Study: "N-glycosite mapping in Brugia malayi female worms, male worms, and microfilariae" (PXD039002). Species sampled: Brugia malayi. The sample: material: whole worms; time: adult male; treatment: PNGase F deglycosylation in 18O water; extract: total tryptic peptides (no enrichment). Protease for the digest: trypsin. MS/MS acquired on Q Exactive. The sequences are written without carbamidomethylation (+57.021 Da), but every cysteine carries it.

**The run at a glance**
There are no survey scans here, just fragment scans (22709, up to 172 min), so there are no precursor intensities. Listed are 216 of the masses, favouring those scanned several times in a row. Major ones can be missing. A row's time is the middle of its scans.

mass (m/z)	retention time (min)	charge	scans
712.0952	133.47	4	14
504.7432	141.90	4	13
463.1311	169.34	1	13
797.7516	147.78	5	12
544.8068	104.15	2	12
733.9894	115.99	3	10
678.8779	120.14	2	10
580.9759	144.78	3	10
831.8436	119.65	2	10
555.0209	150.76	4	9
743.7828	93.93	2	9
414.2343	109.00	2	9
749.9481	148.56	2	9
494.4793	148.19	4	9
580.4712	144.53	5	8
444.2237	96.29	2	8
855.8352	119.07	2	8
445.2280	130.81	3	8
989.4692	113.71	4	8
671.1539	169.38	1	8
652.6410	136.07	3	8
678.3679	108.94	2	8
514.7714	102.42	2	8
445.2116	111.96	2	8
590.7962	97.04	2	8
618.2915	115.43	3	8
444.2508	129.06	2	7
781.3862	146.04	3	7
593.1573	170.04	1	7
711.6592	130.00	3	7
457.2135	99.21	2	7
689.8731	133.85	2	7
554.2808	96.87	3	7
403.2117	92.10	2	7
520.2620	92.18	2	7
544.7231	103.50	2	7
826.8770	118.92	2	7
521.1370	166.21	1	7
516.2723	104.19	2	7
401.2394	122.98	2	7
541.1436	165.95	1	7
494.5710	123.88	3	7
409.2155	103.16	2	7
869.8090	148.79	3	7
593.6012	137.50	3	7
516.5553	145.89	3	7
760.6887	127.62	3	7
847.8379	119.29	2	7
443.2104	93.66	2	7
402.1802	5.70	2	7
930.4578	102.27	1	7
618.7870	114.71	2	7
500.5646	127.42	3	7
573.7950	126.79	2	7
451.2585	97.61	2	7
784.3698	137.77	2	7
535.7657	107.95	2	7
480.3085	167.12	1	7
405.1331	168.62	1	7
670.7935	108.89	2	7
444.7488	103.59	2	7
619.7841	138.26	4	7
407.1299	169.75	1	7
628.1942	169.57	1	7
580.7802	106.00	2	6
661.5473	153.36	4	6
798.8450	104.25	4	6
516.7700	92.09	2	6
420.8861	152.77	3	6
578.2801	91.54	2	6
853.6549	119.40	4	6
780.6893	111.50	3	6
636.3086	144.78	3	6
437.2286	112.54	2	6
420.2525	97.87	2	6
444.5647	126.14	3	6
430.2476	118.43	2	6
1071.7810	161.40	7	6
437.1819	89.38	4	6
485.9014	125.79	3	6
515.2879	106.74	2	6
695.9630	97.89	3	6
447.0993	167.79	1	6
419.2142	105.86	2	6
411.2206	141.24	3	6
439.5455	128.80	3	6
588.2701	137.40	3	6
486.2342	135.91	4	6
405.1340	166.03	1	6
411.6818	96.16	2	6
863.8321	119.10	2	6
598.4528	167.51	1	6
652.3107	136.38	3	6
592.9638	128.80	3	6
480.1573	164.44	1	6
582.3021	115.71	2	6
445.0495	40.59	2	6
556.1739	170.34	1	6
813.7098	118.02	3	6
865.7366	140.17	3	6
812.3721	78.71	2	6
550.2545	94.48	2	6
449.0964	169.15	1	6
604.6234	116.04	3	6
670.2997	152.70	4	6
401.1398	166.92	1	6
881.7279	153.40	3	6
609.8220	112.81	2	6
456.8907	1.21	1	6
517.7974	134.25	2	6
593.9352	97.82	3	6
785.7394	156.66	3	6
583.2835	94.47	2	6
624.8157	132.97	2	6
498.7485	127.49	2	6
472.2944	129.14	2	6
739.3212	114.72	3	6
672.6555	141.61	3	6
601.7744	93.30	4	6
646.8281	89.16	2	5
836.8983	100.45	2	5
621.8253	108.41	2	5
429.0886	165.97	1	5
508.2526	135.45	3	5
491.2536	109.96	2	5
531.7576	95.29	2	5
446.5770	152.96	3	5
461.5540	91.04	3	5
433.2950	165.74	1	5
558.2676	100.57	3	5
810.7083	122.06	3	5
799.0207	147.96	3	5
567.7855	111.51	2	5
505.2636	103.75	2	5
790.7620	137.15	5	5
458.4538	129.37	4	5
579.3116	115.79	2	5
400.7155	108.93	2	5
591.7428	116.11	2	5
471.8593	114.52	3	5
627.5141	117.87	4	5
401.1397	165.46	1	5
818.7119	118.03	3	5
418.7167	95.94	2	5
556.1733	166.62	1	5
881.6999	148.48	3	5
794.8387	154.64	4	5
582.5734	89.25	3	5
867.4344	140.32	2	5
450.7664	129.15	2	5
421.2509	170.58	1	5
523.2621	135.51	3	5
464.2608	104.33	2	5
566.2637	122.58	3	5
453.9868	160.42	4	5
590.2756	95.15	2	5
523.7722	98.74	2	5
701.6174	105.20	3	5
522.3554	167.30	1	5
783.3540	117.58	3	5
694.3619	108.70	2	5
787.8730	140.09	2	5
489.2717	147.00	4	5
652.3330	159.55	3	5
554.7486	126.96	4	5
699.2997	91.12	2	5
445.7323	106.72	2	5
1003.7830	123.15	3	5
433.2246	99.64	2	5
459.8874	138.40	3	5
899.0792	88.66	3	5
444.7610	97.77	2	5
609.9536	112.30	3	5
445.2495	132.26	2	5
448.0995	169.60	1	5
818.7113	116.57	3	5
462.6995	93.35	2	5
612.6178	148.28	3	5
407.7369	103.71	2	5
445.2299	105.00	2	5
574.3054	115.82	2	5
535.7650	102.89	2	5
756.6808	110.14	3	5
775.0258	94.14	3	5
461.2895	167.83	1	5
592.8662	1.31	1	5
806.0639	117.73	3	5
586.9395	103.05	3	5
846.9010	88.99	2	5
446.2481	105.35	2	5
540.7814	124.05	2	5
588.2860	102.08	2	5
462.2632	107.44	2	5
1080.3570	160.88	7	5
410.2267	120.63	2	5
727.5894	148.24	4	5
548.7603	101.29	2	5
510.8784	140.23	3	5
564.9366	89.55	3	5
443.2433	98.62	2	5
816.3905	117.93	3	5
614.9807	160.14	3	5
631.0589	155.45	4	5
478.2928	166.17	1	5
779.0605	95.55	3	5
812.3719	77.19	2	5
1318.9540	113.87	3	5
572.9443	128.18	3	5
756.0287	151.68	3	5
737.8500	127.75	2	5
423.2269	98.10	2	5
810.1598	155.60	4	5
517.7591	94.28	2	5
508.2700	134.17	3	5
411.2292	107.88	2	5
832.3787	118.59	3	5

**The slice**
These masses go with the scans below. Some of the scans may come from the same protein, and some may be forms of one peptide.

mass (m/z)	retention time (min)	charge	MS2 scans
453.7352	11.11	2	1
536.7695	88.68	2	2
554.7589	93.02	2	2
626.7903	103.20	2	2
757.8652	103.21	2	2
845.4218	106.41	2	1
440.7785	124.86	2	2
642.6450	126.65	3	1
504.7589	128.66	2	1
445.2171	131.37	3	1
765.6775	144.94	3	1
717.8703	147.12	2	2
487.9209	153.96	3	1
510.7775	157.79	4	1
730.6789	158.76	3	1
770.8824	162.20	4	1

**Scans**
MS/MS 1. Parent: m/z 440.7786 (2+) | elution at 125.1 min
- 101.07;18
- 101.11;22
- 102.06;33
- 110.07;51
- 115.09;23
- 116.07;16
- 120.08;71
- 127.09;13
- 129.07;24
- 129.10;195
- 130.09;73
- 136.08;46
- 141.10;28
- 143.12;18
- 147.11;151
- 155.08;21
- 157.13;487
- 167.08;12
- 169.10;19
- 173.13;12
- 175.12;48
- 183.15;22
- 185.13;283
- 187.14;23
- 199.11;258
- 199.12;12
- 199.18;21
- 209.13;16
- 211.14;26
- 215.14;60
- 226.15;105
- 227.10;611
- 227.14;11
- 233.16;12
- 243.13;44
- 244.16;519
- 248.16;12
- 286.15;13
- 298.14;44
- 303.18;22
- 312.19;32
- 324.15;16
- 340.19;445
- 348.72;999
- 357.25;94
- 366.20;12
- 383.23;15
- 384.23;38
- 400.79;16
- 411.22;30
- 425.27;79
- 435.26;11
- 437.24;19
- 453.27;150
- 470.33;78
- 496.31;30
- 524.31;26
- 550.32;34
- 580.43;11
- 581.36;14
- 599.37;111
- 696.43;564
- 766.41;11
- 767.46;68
Candidates: {"IAPEILPK": "99%"}
Peak annotations:
mz,ion
147.11,y1
244.16,y2
357.25,y3
470.33,y4
599.37,y5
696.43,y6
348.72,y6^2
767.46,y7
384.23,y7^2
185.13,b2
411.22,b4
524.31,b5
129.10,y1-18
130.09,y1-17
226.15,y2-18
227.14,y2-17
581.36,y5-18
157.13,a2
383.23,a4
496.31,a5
141.10,internal AP-28
169.10,internal AP
183.15,internal LP-28
199.11,internal PE-28
211.14,internal LP
215.14,internal EI-28
227.10,internal PE
243.13,internal EI
298.14,internal APE
340.19,internal PEI
453.27,internal PEIL
550.32,internal PEILP
101.11,Imm-K
102.06,Imm-E

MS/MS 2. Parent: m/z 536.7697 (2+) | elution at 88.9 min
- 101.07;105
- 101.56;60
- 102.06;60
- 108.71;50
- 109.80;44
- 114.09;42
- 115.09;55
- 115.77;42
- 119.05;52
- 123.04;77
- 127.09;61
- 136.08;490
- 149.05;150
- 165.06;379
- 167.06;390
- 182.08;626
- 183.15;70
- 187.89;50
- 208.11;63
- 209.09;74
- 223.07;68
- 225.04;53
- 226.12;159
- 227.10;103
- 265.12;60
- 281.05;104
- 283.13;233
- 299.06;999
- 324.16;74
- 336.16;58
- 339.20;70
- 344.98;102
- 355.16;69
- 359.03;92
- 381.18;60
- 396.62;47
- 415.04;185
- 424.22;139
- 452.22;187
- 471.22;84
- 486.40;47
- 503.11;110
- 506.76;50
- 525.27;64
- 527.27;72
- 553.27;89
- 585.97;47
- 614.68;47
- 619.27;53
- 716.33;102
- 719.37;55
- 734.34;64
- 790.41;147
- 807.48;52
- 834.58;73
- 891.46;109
Candidates: {"LPQPPEGATY": "90%"}
Peak annotations:
mz,ion
182.08,y1
283.13,y2
734.34,y7
339.20,b3
719.37,b7
790.41,b8
891.46,b9
265.12,y2-18
336.16,y3-18
619.27,y6-18
716.33,y7-18
183.15,a2
324.16,internal PPE
355.16,internal PEGA
381.18,internal PPEG
452.22,internal QPPE
553.27,internal PPEGAT
101.07,Imm-Q
102.06,Imm-E
136.08,Imm-Y

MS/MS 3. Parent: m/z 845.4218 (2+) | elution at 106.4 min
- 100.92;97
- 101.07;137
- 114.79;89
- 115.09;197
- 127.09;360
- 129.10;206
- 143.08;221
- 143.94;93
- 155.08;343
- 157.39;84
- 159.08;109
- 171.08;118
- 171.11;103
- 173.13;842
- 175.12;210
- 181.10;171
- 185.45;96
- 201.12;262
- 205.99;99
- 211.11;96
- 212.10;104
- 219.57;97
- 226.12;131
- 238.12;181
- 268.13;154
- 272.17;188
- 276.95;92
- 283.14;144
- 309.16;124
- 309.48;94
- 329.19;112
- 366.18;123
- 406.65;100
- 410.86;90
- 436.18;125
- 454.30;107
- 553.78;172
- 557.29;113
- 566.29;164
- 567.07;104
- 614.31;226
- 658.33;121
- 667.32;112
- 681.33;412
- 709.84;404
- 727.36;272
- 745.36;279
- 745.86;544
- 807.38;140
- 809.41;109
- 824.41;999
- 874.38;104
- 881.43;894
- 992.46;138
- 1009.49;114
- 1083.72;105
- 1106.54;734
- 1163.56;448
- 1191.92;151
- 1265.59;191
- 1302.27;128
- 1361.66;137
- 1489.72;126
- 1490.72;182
Candidates: {"TVAGPTGPQGPP[+15.9949]GPMGPR": "75%", "TVAGPTGPQGPPGPM[+15.9949]GPR": "25%"}
Peak annotations for the first candidate:
mz,ion
175.12,y1
272.17,y2
329.19,y3
557.29,y5
614.31,y6
727.36,y7
824.41,y8
881.43,y9
1009.49,y10
1106.54,y11
553.78,y11^2
1163.56,y12
681.33,y14^2
709.84,y15^2
1489.72,y16
745.36,y16^2
201.12,b2
809.41,b9
1361.66,b15
807.38,y8-17
992.46,y10-17
566.29,b7-18
173.13,a2
127.09,internal GP-28
143.08,internal P[+15.9949]G-28
155.08,internal GP
159.08,internal TG
171.08,internal P[+15.9949]G
171.11,internal VA
211.11,internal PP[+15.9949]
226.12,internal PQ
268.13,internal GPP[+15.9949]
283.14,internal GPQ
101.07,Imm-Q
1490.72,y16 M+1

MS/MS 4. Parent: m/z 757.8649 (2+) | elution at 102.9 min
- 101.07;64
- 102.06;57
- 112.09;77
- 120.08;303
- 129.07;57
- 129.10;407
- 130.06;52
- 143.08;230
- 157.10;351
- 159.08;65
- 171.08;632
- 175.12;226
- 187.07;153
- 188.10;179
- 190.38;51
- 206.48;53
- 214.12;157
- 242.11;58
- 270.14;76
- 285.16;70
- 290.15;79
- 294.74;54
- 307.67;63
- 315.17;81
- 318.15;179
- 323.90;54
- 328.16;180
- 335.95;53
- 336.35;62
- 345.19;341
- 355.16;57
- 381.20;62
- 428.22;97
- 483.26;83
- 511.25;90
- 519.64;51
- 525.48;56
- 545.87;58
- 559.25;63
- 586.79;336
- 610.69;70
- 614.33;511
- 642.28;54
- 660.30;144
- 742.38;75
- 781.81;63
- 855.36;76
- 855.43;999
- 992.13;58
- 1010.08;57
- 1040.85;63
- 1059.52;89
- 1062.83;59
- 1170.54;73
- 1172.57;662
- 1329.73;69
Candidates: {"GVGEP[+15.9949]GFP[+15.9949]GAP[+15.9949]GVP[+15.9949]GR": "75%", "anything else": "25%"}
Peak annotations:
mz,ion
175.12,y1
345.19,y3
614.33,y6
742.38,y8
855.43,y9
428.22,y9^2
1059.52,y11
1172.57,y12
586.79,y12^2
157.10,b2
214.12,b3
660.30,b7
1170.54,b13
328.16,y3-17
642.28,b7-18
129.10,a2
101.07,internal GA-28
129.07,internal GA
143.08,internal P[+15.9949]G-28
159.08,internal GE-28
171.08,internal P[+15.9949]G
187.07,internal GE
242.11,internal P[+15.9949]GA
270.14,internal P[+15.9949]GV
318.15,internal P[+15.9949]GF
355.16,internal P[+15.9949]GAP[+15.9949]
511.25,internal P[+15.9949]GAP[+15.9949]GV
559.25,internal P[+15.9949]GFP[+15.9949]GA
102.06,Imm-E
112.09,Imm-R-17
120.08,Imm-F

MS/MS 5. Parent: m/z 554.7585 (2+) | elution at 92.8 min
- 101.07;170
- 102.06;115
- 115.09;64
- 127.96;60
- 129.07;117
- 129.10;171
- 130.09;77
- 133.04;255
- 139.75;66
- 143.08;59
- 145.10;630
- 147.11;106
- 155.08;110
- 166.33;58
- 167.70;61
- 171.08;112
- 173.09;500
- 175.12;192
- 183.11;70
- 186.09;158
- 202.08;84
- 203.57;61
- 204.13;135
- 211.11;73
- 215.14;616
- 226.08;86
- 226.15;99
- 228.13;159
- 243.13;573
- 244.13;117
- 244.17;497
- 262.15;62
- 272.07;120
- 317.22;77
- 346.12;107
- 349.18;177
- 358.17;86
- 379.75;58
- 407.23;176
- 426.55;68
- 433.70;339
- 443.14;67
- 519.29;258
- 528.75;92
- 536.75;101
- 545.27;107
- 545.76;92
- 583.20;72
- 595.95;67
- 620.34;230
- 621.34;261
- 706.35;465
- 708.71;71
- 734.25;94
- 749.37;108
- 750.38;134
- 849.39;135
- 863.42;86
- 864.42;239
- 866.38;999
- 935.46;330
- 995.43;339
Candidates: {"IECGQNYPK": "99%"}
Peak annotations:
mz,ion
147.11,y1
244.17,y2
407.23,y3
706.35,y6
866.38,y7
433.70,y7^2
995.43,y8
243.13,b2
129.10,y1-18
130.09,y1-17
226.15,y2-18
215.14,a2
346.12,internal CGQ
101.07,Imm-Q
102.06,Imm-E
133.04,Imm-C(cam)
Likely interfering peptide: TAANETGLSSR/2 at m/z 553.78, with b2 173.09, y1 175.12, b3 244.13, y2 262.15, y3 349.18, b4 358.17, y5 519.29, y6 620.34, y8 863.42

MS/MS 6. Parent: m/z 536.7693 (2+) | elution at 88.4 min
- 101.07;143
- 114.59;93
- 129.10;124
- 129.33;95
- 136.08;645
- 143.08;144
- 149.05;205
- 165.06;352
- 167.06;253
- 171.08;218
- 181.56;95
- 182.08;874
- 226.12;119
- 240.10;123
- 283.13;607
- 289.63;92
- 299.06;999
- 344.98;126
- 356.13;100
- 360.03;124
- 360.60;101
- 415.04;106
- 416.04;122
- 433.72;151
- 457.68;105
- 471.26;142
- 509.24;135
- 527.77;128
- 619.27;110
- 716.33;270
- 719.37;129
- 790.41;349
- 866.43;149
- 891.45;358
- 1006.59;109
Same precursor as scan 2. The peaks in common include that scan's b7, b8, b9, y1 and y2.
Candidates: {"LPQPPEGATY": "90%"}
Peak annotations:
mz,ion
182.08,y1
283.13,y2
719.37,b7
790.41,b8
891.45,b9
619.27,y6-18
716.33,y7-18
527.77,precursor-18^2
226.12,internal PQ
101.07,Imm-Q
136.08,Imm-Y

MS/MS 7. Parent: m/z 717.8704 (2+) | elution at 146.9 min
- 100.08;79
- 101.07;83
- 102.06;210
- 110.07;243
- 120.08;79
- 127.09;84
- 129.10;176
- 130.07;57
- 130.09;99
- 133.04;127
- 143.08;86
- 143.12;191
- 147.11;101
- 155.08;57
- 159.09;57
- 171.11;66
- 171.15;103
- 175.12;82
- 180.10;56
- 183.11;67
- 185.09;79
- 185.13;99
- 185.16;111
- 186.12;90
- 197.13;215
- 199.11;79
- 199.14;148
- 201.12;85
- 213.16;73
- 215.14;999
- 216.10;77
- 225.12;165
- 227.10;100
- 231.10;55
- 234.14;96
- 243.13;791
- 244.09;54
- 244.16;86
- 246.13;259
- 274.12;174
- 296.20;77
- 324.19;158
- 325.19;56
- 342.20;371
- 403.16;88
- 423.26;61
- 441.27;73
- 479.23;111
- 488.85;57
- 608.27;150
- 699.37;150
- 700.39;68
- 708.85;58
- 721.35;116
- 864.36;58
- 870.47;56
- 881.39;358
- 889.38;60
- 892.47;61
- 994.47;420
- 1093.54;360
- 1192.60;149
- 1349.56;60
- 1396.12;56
Candidates: {"ELVVLCIENMSK": "99%"}
Peak annotations:
mz,ion
147.11,y1
234.14,y2
479.23,y4
608.27,y5
721.35,y6
881.39,y7
994.47,y8
1093.54,y9
1192.60,y10
243.13,b2
342.20,b3
441.27,b4
129.10,y1-18
130.09,y1-17
864.36,y7-17
225.12,b2-18
324.19,b3-18
423.26,b4-18
102.06,a1
215.14,a2
171.15,internal VV-28
185.16,internal LV-28
199.14,internal VV
213.16,internal LV
216.10,internal EN-28
244.09,internal EN
246.13,internal LC-28
274.12,internal LC
403.16,internal CIE
133.04,Imm-C(cam)

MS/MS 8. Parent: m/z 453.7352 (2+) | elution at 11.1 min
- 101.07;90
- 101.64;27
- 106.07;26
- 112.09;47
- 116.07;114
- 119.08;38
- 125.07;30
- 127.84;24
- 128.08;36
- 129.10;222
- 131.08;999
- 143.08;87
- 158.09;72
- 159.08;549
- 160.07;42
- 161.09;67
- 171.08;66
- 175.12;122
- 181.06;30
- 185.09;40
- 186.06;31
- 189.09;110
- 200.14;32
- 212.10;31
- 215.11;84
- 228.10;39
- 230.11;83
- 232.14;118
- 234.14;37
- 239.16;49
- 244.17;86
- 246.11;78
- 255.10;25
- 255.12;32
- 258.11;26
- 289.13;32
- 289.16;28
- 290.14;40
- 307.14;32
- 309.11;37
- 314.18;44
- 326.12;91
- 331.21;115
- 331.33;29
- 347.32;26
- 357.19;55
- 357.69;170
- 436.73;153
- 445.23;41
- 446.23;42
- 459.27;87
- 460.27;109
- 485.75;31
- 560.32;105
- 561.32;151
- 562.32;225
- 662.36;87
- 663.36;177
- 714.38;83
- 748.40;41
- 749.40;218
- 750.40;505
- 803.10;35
Candidates: {"SASTTQVGR": "99%"}
Peak annotations:
mz,ion
175.12,y1
232.14,y2
331.21,y3
459.27,y4
560.32,y5
748.40,y7
159.08,b2
246.11,b3
158.09,y1-17
215.11,y2-17
228.10,b3-18
131.08,a2
290.14,internal STT
101.07,Imm-Q
112.09,Imm-R-17

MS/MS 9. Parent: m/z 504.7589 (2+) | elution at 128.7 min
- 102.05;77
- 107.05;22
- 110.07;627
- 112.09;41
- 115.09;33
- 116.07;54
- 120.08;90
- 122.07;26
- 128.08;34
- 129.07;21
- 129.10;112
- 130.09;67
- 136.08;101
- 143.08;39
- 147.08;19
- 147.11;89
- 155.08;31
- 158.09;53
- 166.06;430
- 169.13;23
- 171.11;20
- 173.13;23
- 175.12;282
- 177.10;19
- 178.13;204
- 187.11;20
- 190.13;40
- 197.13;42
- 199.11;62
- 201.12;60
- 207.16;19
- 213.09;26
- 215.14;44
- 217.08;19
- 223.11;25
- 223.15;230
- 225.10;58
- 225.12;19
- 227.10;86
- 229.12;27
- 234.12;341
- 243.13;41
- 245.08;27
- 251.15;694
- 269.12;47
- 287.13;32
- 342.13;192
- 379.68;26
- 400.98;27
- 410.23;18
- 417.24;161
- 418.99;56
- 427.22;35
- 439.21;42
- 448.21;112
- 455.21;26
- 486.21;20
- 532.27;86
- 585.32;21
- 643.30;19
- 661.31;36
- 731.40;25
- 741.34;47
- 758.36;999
Candidates: {"LHPEDIER": "99%"}
Peak annotations:
mz,ion
175.12,y1
417.24,y3
532.27,y4
661.31,y5
758.36,y6
379.68,y6^2
448.21,y7^2
251.15,b2
158.09,y1-17
287.13,y2-17
643.30,y5-18
741.34,y6-17
439.21,y7-18^2
223.15,a2
199.11,internal PE-28
201.12,internal DI-28
215.14,internal IE-28
217.08,internal ED-28
225.12,internal IE-18
227.10,internal PE
229.12,internal DI
243.13,internal IE
245.08,internal ED
342.13,internal PED
455.21,internal PEDI
102.05,Imm-E
110.07,Imm-H
112.09,Imm-R-17

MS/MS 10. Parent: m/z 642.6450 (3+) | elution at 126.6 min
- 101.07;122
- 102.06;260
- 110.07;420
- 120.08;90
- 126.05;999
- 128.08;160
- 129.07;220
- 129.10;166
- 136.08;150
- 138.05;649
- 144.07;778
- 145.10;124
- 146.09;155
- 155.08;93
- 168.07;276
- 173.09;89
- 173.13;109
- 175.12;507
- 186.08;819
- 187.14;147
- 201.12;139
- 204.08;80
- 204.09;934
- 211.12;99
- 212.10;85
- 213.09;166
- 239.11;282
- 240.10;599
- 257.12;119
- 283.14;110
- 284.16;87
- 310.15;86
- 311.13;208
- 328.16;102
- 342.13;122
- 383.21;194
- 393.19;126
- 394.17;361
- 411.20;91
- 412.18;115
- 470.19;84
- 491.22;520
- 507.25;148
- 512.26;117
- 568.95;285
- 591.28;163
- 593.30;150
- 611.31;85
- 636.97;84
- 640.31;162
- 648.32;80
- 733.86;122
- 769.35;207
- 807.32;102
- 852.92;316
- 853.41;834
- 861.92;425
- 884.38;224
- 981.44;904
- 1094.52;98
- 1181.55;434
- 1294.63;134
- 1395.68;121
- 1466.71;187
Candidates: {"QQATISLPDEQEAHR with O-linked sugar of composition HexNAc1 (+203.079 Da) (unlocalised)": "90%"}
Peak annotations:
mz,ion
175.12,y1
383.21,y3
512.26,y4
640.31,y5
769.35,y6
884.38,y7
981.44,y8
491.22,y8^2
1094.52,y9
1181.55,y10
591.28,y10^2
1294.63,y11
1395.68,y12
1466.71,y13
733.86,y13^2
257.12,b2
328.16,b3
239.11,b2-18
240.10,b2-17
310.15,b3-18
311.13,b3-17
411.20,b4-18
412.18,b4-17
611.31,b6-18
101.07,a1
138.05,HexNAc fragment
144.07,HexNAc fragment
168.07,HexNAc-2H2O
186.08,HexNAc-H2O
204.09,HexNAc
861.92,Y0^2
145.10,internal AT-28
155.08,internal AT-18
173.09,internal AT
173.13,internal IS-28
201.12,internal IS
213.09,internal PD
342.13,internal PDE
470.19,internal PDEQ
102.06,Imm-E
110.07,Imm-H

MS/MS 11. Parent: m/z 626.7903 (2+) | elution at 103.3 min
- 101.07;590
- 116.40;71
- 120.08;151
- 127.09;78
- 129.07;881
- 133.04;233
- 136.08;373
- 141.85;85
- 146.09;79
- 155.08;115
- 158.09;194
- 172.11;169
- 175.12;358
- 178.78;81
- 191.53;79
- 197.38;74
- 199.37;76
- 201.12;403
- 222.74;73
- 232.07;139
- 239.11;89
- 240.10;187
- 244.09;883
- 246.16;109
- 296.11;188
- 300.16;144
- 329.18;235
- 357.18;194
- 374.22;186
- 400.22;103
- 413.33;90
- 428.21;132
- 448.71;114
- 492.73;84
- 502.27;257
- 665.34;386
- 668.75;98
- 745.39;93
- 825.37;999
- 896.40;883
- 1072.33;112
Candidates: {"GADLACYQQAR": "99%"}
Peak annotations:
mz,ion
175.12,y1
246.16,y2
374.22,y3
502.27,y4
665.34,y5
825.37,y6
896.40,y7
448.71,y7^2
129.07,b2
244.09,b3
357.18,b4
428.21,b5
158.09,y1-17
101.07,a2
329.18,a4
400.22,a5
232.07,internal AC
300.16,internal ADL
133.04,Imm-C(cam)
136.08,Imm-Y

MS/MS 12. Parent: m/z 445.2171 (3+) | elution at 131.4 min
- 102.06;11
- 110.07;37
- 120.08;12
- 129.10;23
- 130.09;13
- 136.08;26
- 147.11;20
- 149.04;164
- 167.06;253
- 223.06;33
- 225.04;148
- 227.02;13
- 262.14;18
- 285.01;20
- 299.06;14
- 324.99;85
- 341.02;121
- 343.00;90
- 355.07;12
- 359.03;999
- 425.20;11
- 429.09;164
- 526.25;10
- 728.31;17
Candidates: {"NQHLISDTYDK": "90%"}
Peak annotations:
mz,ion
147.11,y1
262.14,y2
425.20,y3
526.25,y4
728.31,y6
129.10,y1-18
130.09,y1-17
110.07,Imm-H
136.08,Imm-Y

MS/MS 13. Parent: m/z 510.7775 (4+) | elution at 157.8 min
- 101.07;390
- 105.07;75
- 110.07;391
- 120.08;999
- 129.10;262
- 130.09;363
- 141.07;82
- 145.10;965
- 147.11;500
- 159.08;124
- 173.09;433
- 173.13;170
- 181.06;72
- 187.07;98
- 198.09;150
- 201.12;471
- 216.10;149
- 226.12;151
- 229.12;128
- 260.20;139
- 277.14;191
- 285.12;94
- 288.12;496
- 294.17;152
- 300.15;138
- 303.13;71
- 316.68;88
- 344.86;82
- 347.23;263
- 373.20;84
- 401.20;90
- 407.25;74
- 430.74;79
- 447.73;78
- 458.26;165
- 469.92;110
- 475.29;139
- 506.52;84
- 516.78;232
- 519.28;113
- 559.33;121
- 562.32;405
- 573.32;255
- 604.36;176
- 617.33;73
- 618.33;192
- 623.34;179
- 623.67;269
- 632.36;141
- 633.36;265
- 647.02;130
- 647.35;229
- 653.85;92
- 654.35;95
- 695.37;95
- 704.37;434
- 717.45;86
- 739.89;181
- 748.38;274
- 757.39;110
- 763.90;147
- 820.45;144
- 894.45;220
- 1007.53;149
Candidates: {"TADIIHRPQIFDASQSIK": "99%"}
Peak annotations:
mz,ion
147.11,y1
260.20,y2
347.23,y3
475.29,y4
562.32,y5
633.36,y6
748.38,y7
617.33,y11^2
695.37,y12^2
763.90,y13^2
820.45,y14^2
623.34,y16^3
647.02,y17^3
173.09,b2
288.12,b3
401.20,b4
516.78,b9^2
344.86,b9^3
573.32,b10^2
704.37,b12^2
469.92,b12^3
739.89,b13^2
129.10,y1-18
130.09,y1-17
458.26,y4-17
145.10,a2
373.20,a4
506.52,precursor-17^4
141.07,internal AS-18
159.08,internal AS
173.13,internal SI-28
187.07,internal AD
198.09,internal SQ-18
201.12,internal SI
216.10,internal SQ
226.12,internal PQ
229.12,internal DI
285.12,internal SQS-18
294.17,internal HR
300.15,internal ADI
303.13,internal SQS
407.25,internal IHR
519.28,internal HRPQ
101.07,Imm-Q
110.07,Imm-H
120.08,Imm-F
623.67,y16^3 M+1
647.35,y17^3 M+1

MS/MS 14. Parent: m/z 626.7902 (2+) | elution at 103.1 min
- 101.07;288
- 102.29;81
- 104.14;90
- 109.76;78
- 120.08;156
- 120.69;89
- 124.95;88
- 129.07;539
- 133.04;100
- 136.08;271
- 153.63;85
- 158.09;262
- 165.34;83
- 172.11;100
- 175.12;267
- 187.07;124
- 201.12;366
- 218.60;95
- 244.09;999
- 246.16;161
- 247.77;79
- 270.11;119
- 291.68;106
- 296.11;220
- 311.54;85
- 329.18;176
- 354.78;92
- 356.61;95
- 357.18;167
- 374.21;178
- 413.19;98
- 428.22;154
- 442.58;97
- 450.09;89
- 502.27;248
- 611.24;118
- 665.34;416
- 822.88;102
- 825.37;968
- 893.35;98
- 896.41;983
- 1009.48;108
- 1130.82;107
The same precursor as scan 11 and at about the same time. Shared peaks include scan 11's b5, y1, y2, y3, y4, y5, y6 and y7.
Candidates: {"GADLACYQQAR": "99%"}
Peak annotations:
mz,ion
175.12,y1
246.16,y2
374.21,y3
502.27,y4
665.34,y5
825.37,y6
413.19,y6^2
896.41,y7
1009.48,y8
129.07,b2
244.09,b3
357.18,b4
428.22,b5
158.09,y1-17
101.07,a2
329.18,a4
187.07,internal AD
133.04,Imm-C(cam)
136.08,Imm-Y

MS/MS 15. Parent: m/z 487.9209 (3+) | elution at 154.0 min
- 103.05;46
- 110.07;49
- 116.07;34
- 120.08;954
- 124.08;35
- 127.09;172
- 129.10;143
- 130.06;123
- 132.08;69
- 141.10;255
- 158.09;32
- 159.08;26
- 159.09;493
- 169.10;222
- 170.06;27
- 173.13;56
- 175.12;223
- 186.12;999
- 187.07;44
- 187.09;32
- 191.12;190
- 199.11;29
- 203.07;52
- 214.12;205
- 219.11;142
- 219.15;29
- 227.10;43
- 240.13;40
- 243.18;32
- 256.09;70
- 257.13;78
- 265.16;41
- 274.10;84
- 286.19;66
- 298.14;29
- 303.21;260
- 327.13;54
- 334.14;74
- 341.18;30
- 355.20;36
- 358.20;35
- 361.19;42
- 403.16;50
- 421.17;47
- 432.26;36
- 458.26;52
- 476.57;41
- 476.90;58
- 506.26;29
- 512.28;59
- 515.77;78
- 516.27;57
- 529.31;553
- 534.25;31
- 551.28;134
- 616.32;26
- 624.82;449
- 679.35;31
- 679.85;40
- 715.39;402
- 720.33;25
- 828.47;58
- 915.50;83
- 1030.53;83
Candidates: {"NVFADSIWPEKR": "99%"}
Peak annotations:
mz,ion
175.12,y1
303.21,y2
432.26,y3
529.31,y4
265.16,y4^2
715.39,y5
358.20,y5^2
828.47,y6
915.50,y7
458.26,y7^2
1030.53,y8
515.77,y8^2
551.28,y9^2
624.82,y10^2
214.12,b2
361.19,b3
158.09,y1-17
286.19,y2-17
512.28,y4-17
186.12,a2
159.08,internal AD-28
187.07,internal AD
191.12,internal FA-28
199.11,internal PE-28
203.07,internal DS
219.11,internal FA
227.10,internal PE
256.09,internal ADS-18
274.10,internal ADS
334.14,internal FAD
355.20,internal PEK
421.17,internal FADS
120.08,Imm-F
159.09,Imm-W

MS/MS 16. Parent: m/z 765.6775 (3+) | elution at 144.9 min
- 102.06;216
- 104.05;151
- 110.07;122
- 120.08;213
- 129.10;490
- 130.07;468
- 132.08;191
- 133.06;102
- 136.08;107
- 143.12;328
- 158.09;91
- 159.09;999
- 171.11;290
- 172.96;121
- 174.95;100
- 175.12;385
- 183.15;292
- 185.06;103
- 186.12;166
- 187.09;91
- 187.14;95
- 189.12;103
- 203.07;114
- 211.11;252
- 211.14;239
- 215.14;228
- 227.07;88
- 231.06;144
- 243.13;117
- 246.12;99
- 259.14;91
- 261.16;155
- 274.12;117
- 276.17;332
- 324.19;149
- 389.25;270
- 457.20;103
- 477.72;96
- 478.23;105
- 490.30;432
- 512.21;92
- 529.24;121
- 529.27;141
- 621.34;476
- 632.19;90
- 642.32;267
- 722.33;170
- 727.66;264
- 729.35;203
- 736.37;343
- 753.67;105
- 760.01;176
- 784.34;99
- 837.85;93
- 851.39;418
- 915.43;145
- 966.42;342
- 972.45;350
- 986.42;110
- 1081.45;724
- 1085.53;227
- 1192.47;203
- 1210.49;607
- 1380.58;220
Candidates: {"GKGDGNISWGLEDDDDMTLTR": "99%"}
Peak annotations:
mz,ion
175.12,y1
276.17,y2
389.25,y3
490.30,y4
621.34,y5
736.37,y6
851.39,y7
966.42,y8
1081.45,y9
1210.49,y10
1380.58,y12
186.12,b2
529.24,b6
642.32,b7
729.35,b8
915.43,b9
972.45,b10
1085.53,b11
837.85,b16^2
158.09,y1-17
259.14,y2-17
1192.47,y10-18
512.21,b6-17
477.72,b10-18^2
760.01,precursor-17^3
143.12,internal GL-28
171.11,internal GL
187.14,internal TL-28
203.07,internal DD-28
215.14,internal TL
231.06,internal DD
243.13,internal LE
246.12,internal SW-28
274.12,internal SW
102.06,Imm-E
104.05,Imm-M
159.09,Imm-W
478.23,b10-18^2 M+1

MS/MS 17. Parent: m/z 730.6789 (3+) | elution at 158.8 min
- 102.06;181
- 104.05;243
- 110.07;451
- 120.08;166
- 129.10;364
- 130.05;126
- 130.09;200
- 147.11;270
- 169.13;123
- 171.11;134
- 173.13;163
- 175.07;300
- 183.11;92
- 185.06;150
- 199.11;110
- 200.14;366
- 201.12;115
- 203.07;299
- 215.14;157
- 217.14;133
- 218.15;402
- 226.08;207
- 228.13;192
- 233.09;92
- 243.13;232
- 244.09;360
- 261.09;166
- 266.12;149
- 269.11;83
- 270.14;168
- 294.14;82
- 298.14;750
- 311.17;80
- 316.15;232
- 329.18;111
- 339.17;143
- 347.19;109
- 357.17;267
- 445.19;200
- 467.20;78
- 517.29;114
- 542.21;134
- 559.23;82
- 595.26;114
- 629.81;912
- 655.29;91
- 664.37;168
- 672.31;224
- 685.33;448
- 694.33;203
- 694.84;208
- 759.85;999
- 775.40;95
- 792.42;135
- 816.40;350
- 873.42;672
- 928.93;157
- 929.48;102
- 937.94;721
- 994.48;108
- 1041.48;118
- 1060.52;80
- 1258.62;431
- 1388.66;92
Candidates: {"DSIENLMEPTMHQFGLEAK": "99%"}
Peak annotations:
mz,ion
147.11,y1
218.15,y2
347.19,y3
517.29,y5
664.37,y6
792.42,y7
929.48,y8
1060.52,y9
1258.62,y11
629.81,y11^2
694.33,y12^2
759.85,y13^2
816.40,y14^2
873.42,y15^2
937.94,y16^2
994.48,y17^2
203.07,b2
316.15,b3
445.19,b4
559.23,b5
672.31,b6
129.10,y1-18
130.09,y1-17
200.14,y2-18
201.12,y2-17
329.18,y3-18
775.40,y7-17
685.33,y12-18^2
928.93,y16-18^2
185.06,b2-18
298.14,b3-18
542.21,b5-17
655.29,b6-17
175.07,a2
171.11,internal GL
199.11,internal PT
215.14,internal IE-28
226.08,internal EN-18
228.13,internal NL
233.09,internal TM
243.13,internal IE
244.09,internal EN
261.09,internal ME
266.12,internal HQ
269.11,internal MH
339.17,internal IEN-18
357.17,internal IEN
467.20,internal PTMH
595.26,internal PTMHQ
102.06,Imm-E
104.05,Imm-M
110.07,Imm-H
120.08,Imm-F
694.84,y12^2 M+1

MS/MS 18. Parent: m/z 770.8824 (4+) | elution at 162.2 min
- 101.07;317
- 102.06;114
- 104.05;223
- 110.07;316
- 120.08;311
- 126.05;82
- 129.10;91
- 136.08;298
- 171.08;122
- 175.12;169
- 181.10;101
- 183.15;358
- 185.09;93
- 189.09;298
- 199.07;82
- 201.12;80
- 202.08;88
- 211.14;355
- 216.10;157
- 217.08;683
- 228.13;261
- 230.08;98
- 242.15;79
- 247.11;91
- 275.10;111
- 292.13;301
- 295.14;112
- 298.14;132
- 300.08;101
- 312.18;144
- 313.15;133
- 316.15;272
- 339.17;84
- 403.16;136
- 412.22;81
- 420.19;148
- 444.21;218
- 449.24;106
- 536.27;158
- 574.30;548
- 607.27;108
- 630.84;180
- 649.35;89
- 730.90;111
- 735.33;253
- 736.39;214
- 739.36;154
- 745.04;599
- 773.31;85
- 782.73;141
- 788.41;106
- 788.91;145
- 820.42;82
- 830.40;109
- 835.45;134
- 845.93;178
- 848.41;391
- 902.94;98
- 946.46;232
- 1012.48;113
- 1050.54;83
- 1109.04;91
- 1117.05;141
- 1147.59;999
Candidates: {"SEVQYQIPLMSNDDSLIPSQVSLSHHR": "99%"}
Peak annotations:
mz,ion
175.12,y1
312.18,y2
449.24,y3
536.27,y4
649.35,y5
736.39,y6
835.45,y7
1050.54,y9
1147.59,y10
574.30,y10^2
630.84,y11^2
730.90,y13^2
788.41,y14^2
845.93,y15^2
902.94,y16^2
946.46,y17^2
1117.05,y20^2
745.04,y20^3
782.73,y21^3
217.08,b2
316.15,b3
444.21,b4
607.27,b5
735.33,b6
848.41,b7
199.07,b2-18
298.14,b3-18
830.40,b7-18
189.09,a2
820.42,a7
183.15,internal IP-28
185.09,internal PS
201.12,internal SL
202.08,internal SN
211.14,internal IP
216.10,internal SQ
228.13,internal VQ
230.08,internal ND
242.15,internal QI
292.13,internal QY
295.14,internal PSQ-18
313.15,internal PSQ
412.22,internal PSQV
420.19,internal QYQ
101.07,Imm-Q
102.06,Imm-E
104.05,Imm-M
110.07,Imm-H
136.08,Imm-Y
788.91,y14^2 M+1

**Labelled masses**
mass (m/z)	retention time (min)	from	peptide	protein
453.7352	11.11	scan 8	SASTTQVGR	Collagenase NC10 and Endostatin family protein (A0A4E9FM88)
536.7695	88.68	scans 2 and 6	LPQPPEGATY	bma-uev-1
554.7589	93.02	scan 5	IECGQNYPK	bma-uev-1
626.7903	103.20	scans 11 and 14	GADLACYQQAR	Collagenase NC10 and Endostatin family protein (A0A4E9FM88)
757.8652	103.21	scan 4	GVGEP[+15.9949]GFP[+15.9949]GAP[+15.9949]GVP[+15.9949]GR (uncertain)	Collagenase NC10 and Endostatin family protein (A0A4E9FM88), if the peptide is right
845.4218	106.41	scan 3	TVAGPTGPQGPP[+15.9949]GPMGPR (site uncertain)	Collagenase NC10 and Endostatin family protein (A0A4E9FM88)
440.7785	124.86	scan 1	IAPEILPK	Collagenase NC10 and Endostatin family protein (A0A4E9FM88)
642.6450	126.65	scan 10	QQATISLPDEQEAHR with O-linked sugar of composition HexNAc1 (+203.079 Da) (unlocalised)	Collagenase NC10 and Endostatin family protein (A0A4E9FM88)
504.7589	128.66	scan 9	LHPEDIER	Collagenase NC10 and Endostatin family protein (A0A4E9FM88)
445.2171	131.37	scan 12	NQHLISDTYDK	Collagenase NC10 and Endostatin family protein (A0A4E9FM88)
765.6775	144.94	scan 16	GKGDGNISWGLEDDDDMTLTR	bma-uev-1
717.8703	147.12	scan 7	ELVVLCIENMSK	Collagenase NC10 and Endostatin family protein (A0A4E9FM88)
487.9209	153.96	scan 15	NVFADSIWPEKR	Collagenase NC10 and Endostatin family protein (A0A4E9FM88)
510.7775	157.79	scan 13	TADIIHRPQIFDASQSIK	Collagenase NC10 and Endostatin family protein (A0A4E9FM88)
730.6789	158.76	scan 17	DSIENLMEPTMHQFGLEAK	Collagenase NC10 and Endostatin family protein (A0A4E9FM88)
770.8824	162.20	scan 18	SEVQYQIPLMSNDDSLIPSQVSLSHHR	Collagenase NC10 and Endostatin family protein (A0A4E9FM88)

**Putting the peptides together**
- Scans 1, 3, 7, 8, 9, 10, 11, 12, 13, 14, 15, 17 and 18: 12 peptides of Collagenase NC10 and Endostatin family protein (Bm8092, A0A4E9FM88). These scans cover residues 369-395, 539-556, 582-589, 756-782, 793-803, 807-824, 962-976, 1030-1040, 1105-1116, 1138-1146 and 1168-1179 of its 1195 residues. Scan 4 may belong here too.
- Scans 2, 5, 6 and 16: 3 peptides of BMA-UEV-1 (bma-uev-1, A0A0H5S385). These scans cover residues 20-40, 62-70 and 130-139 of its 139 residues.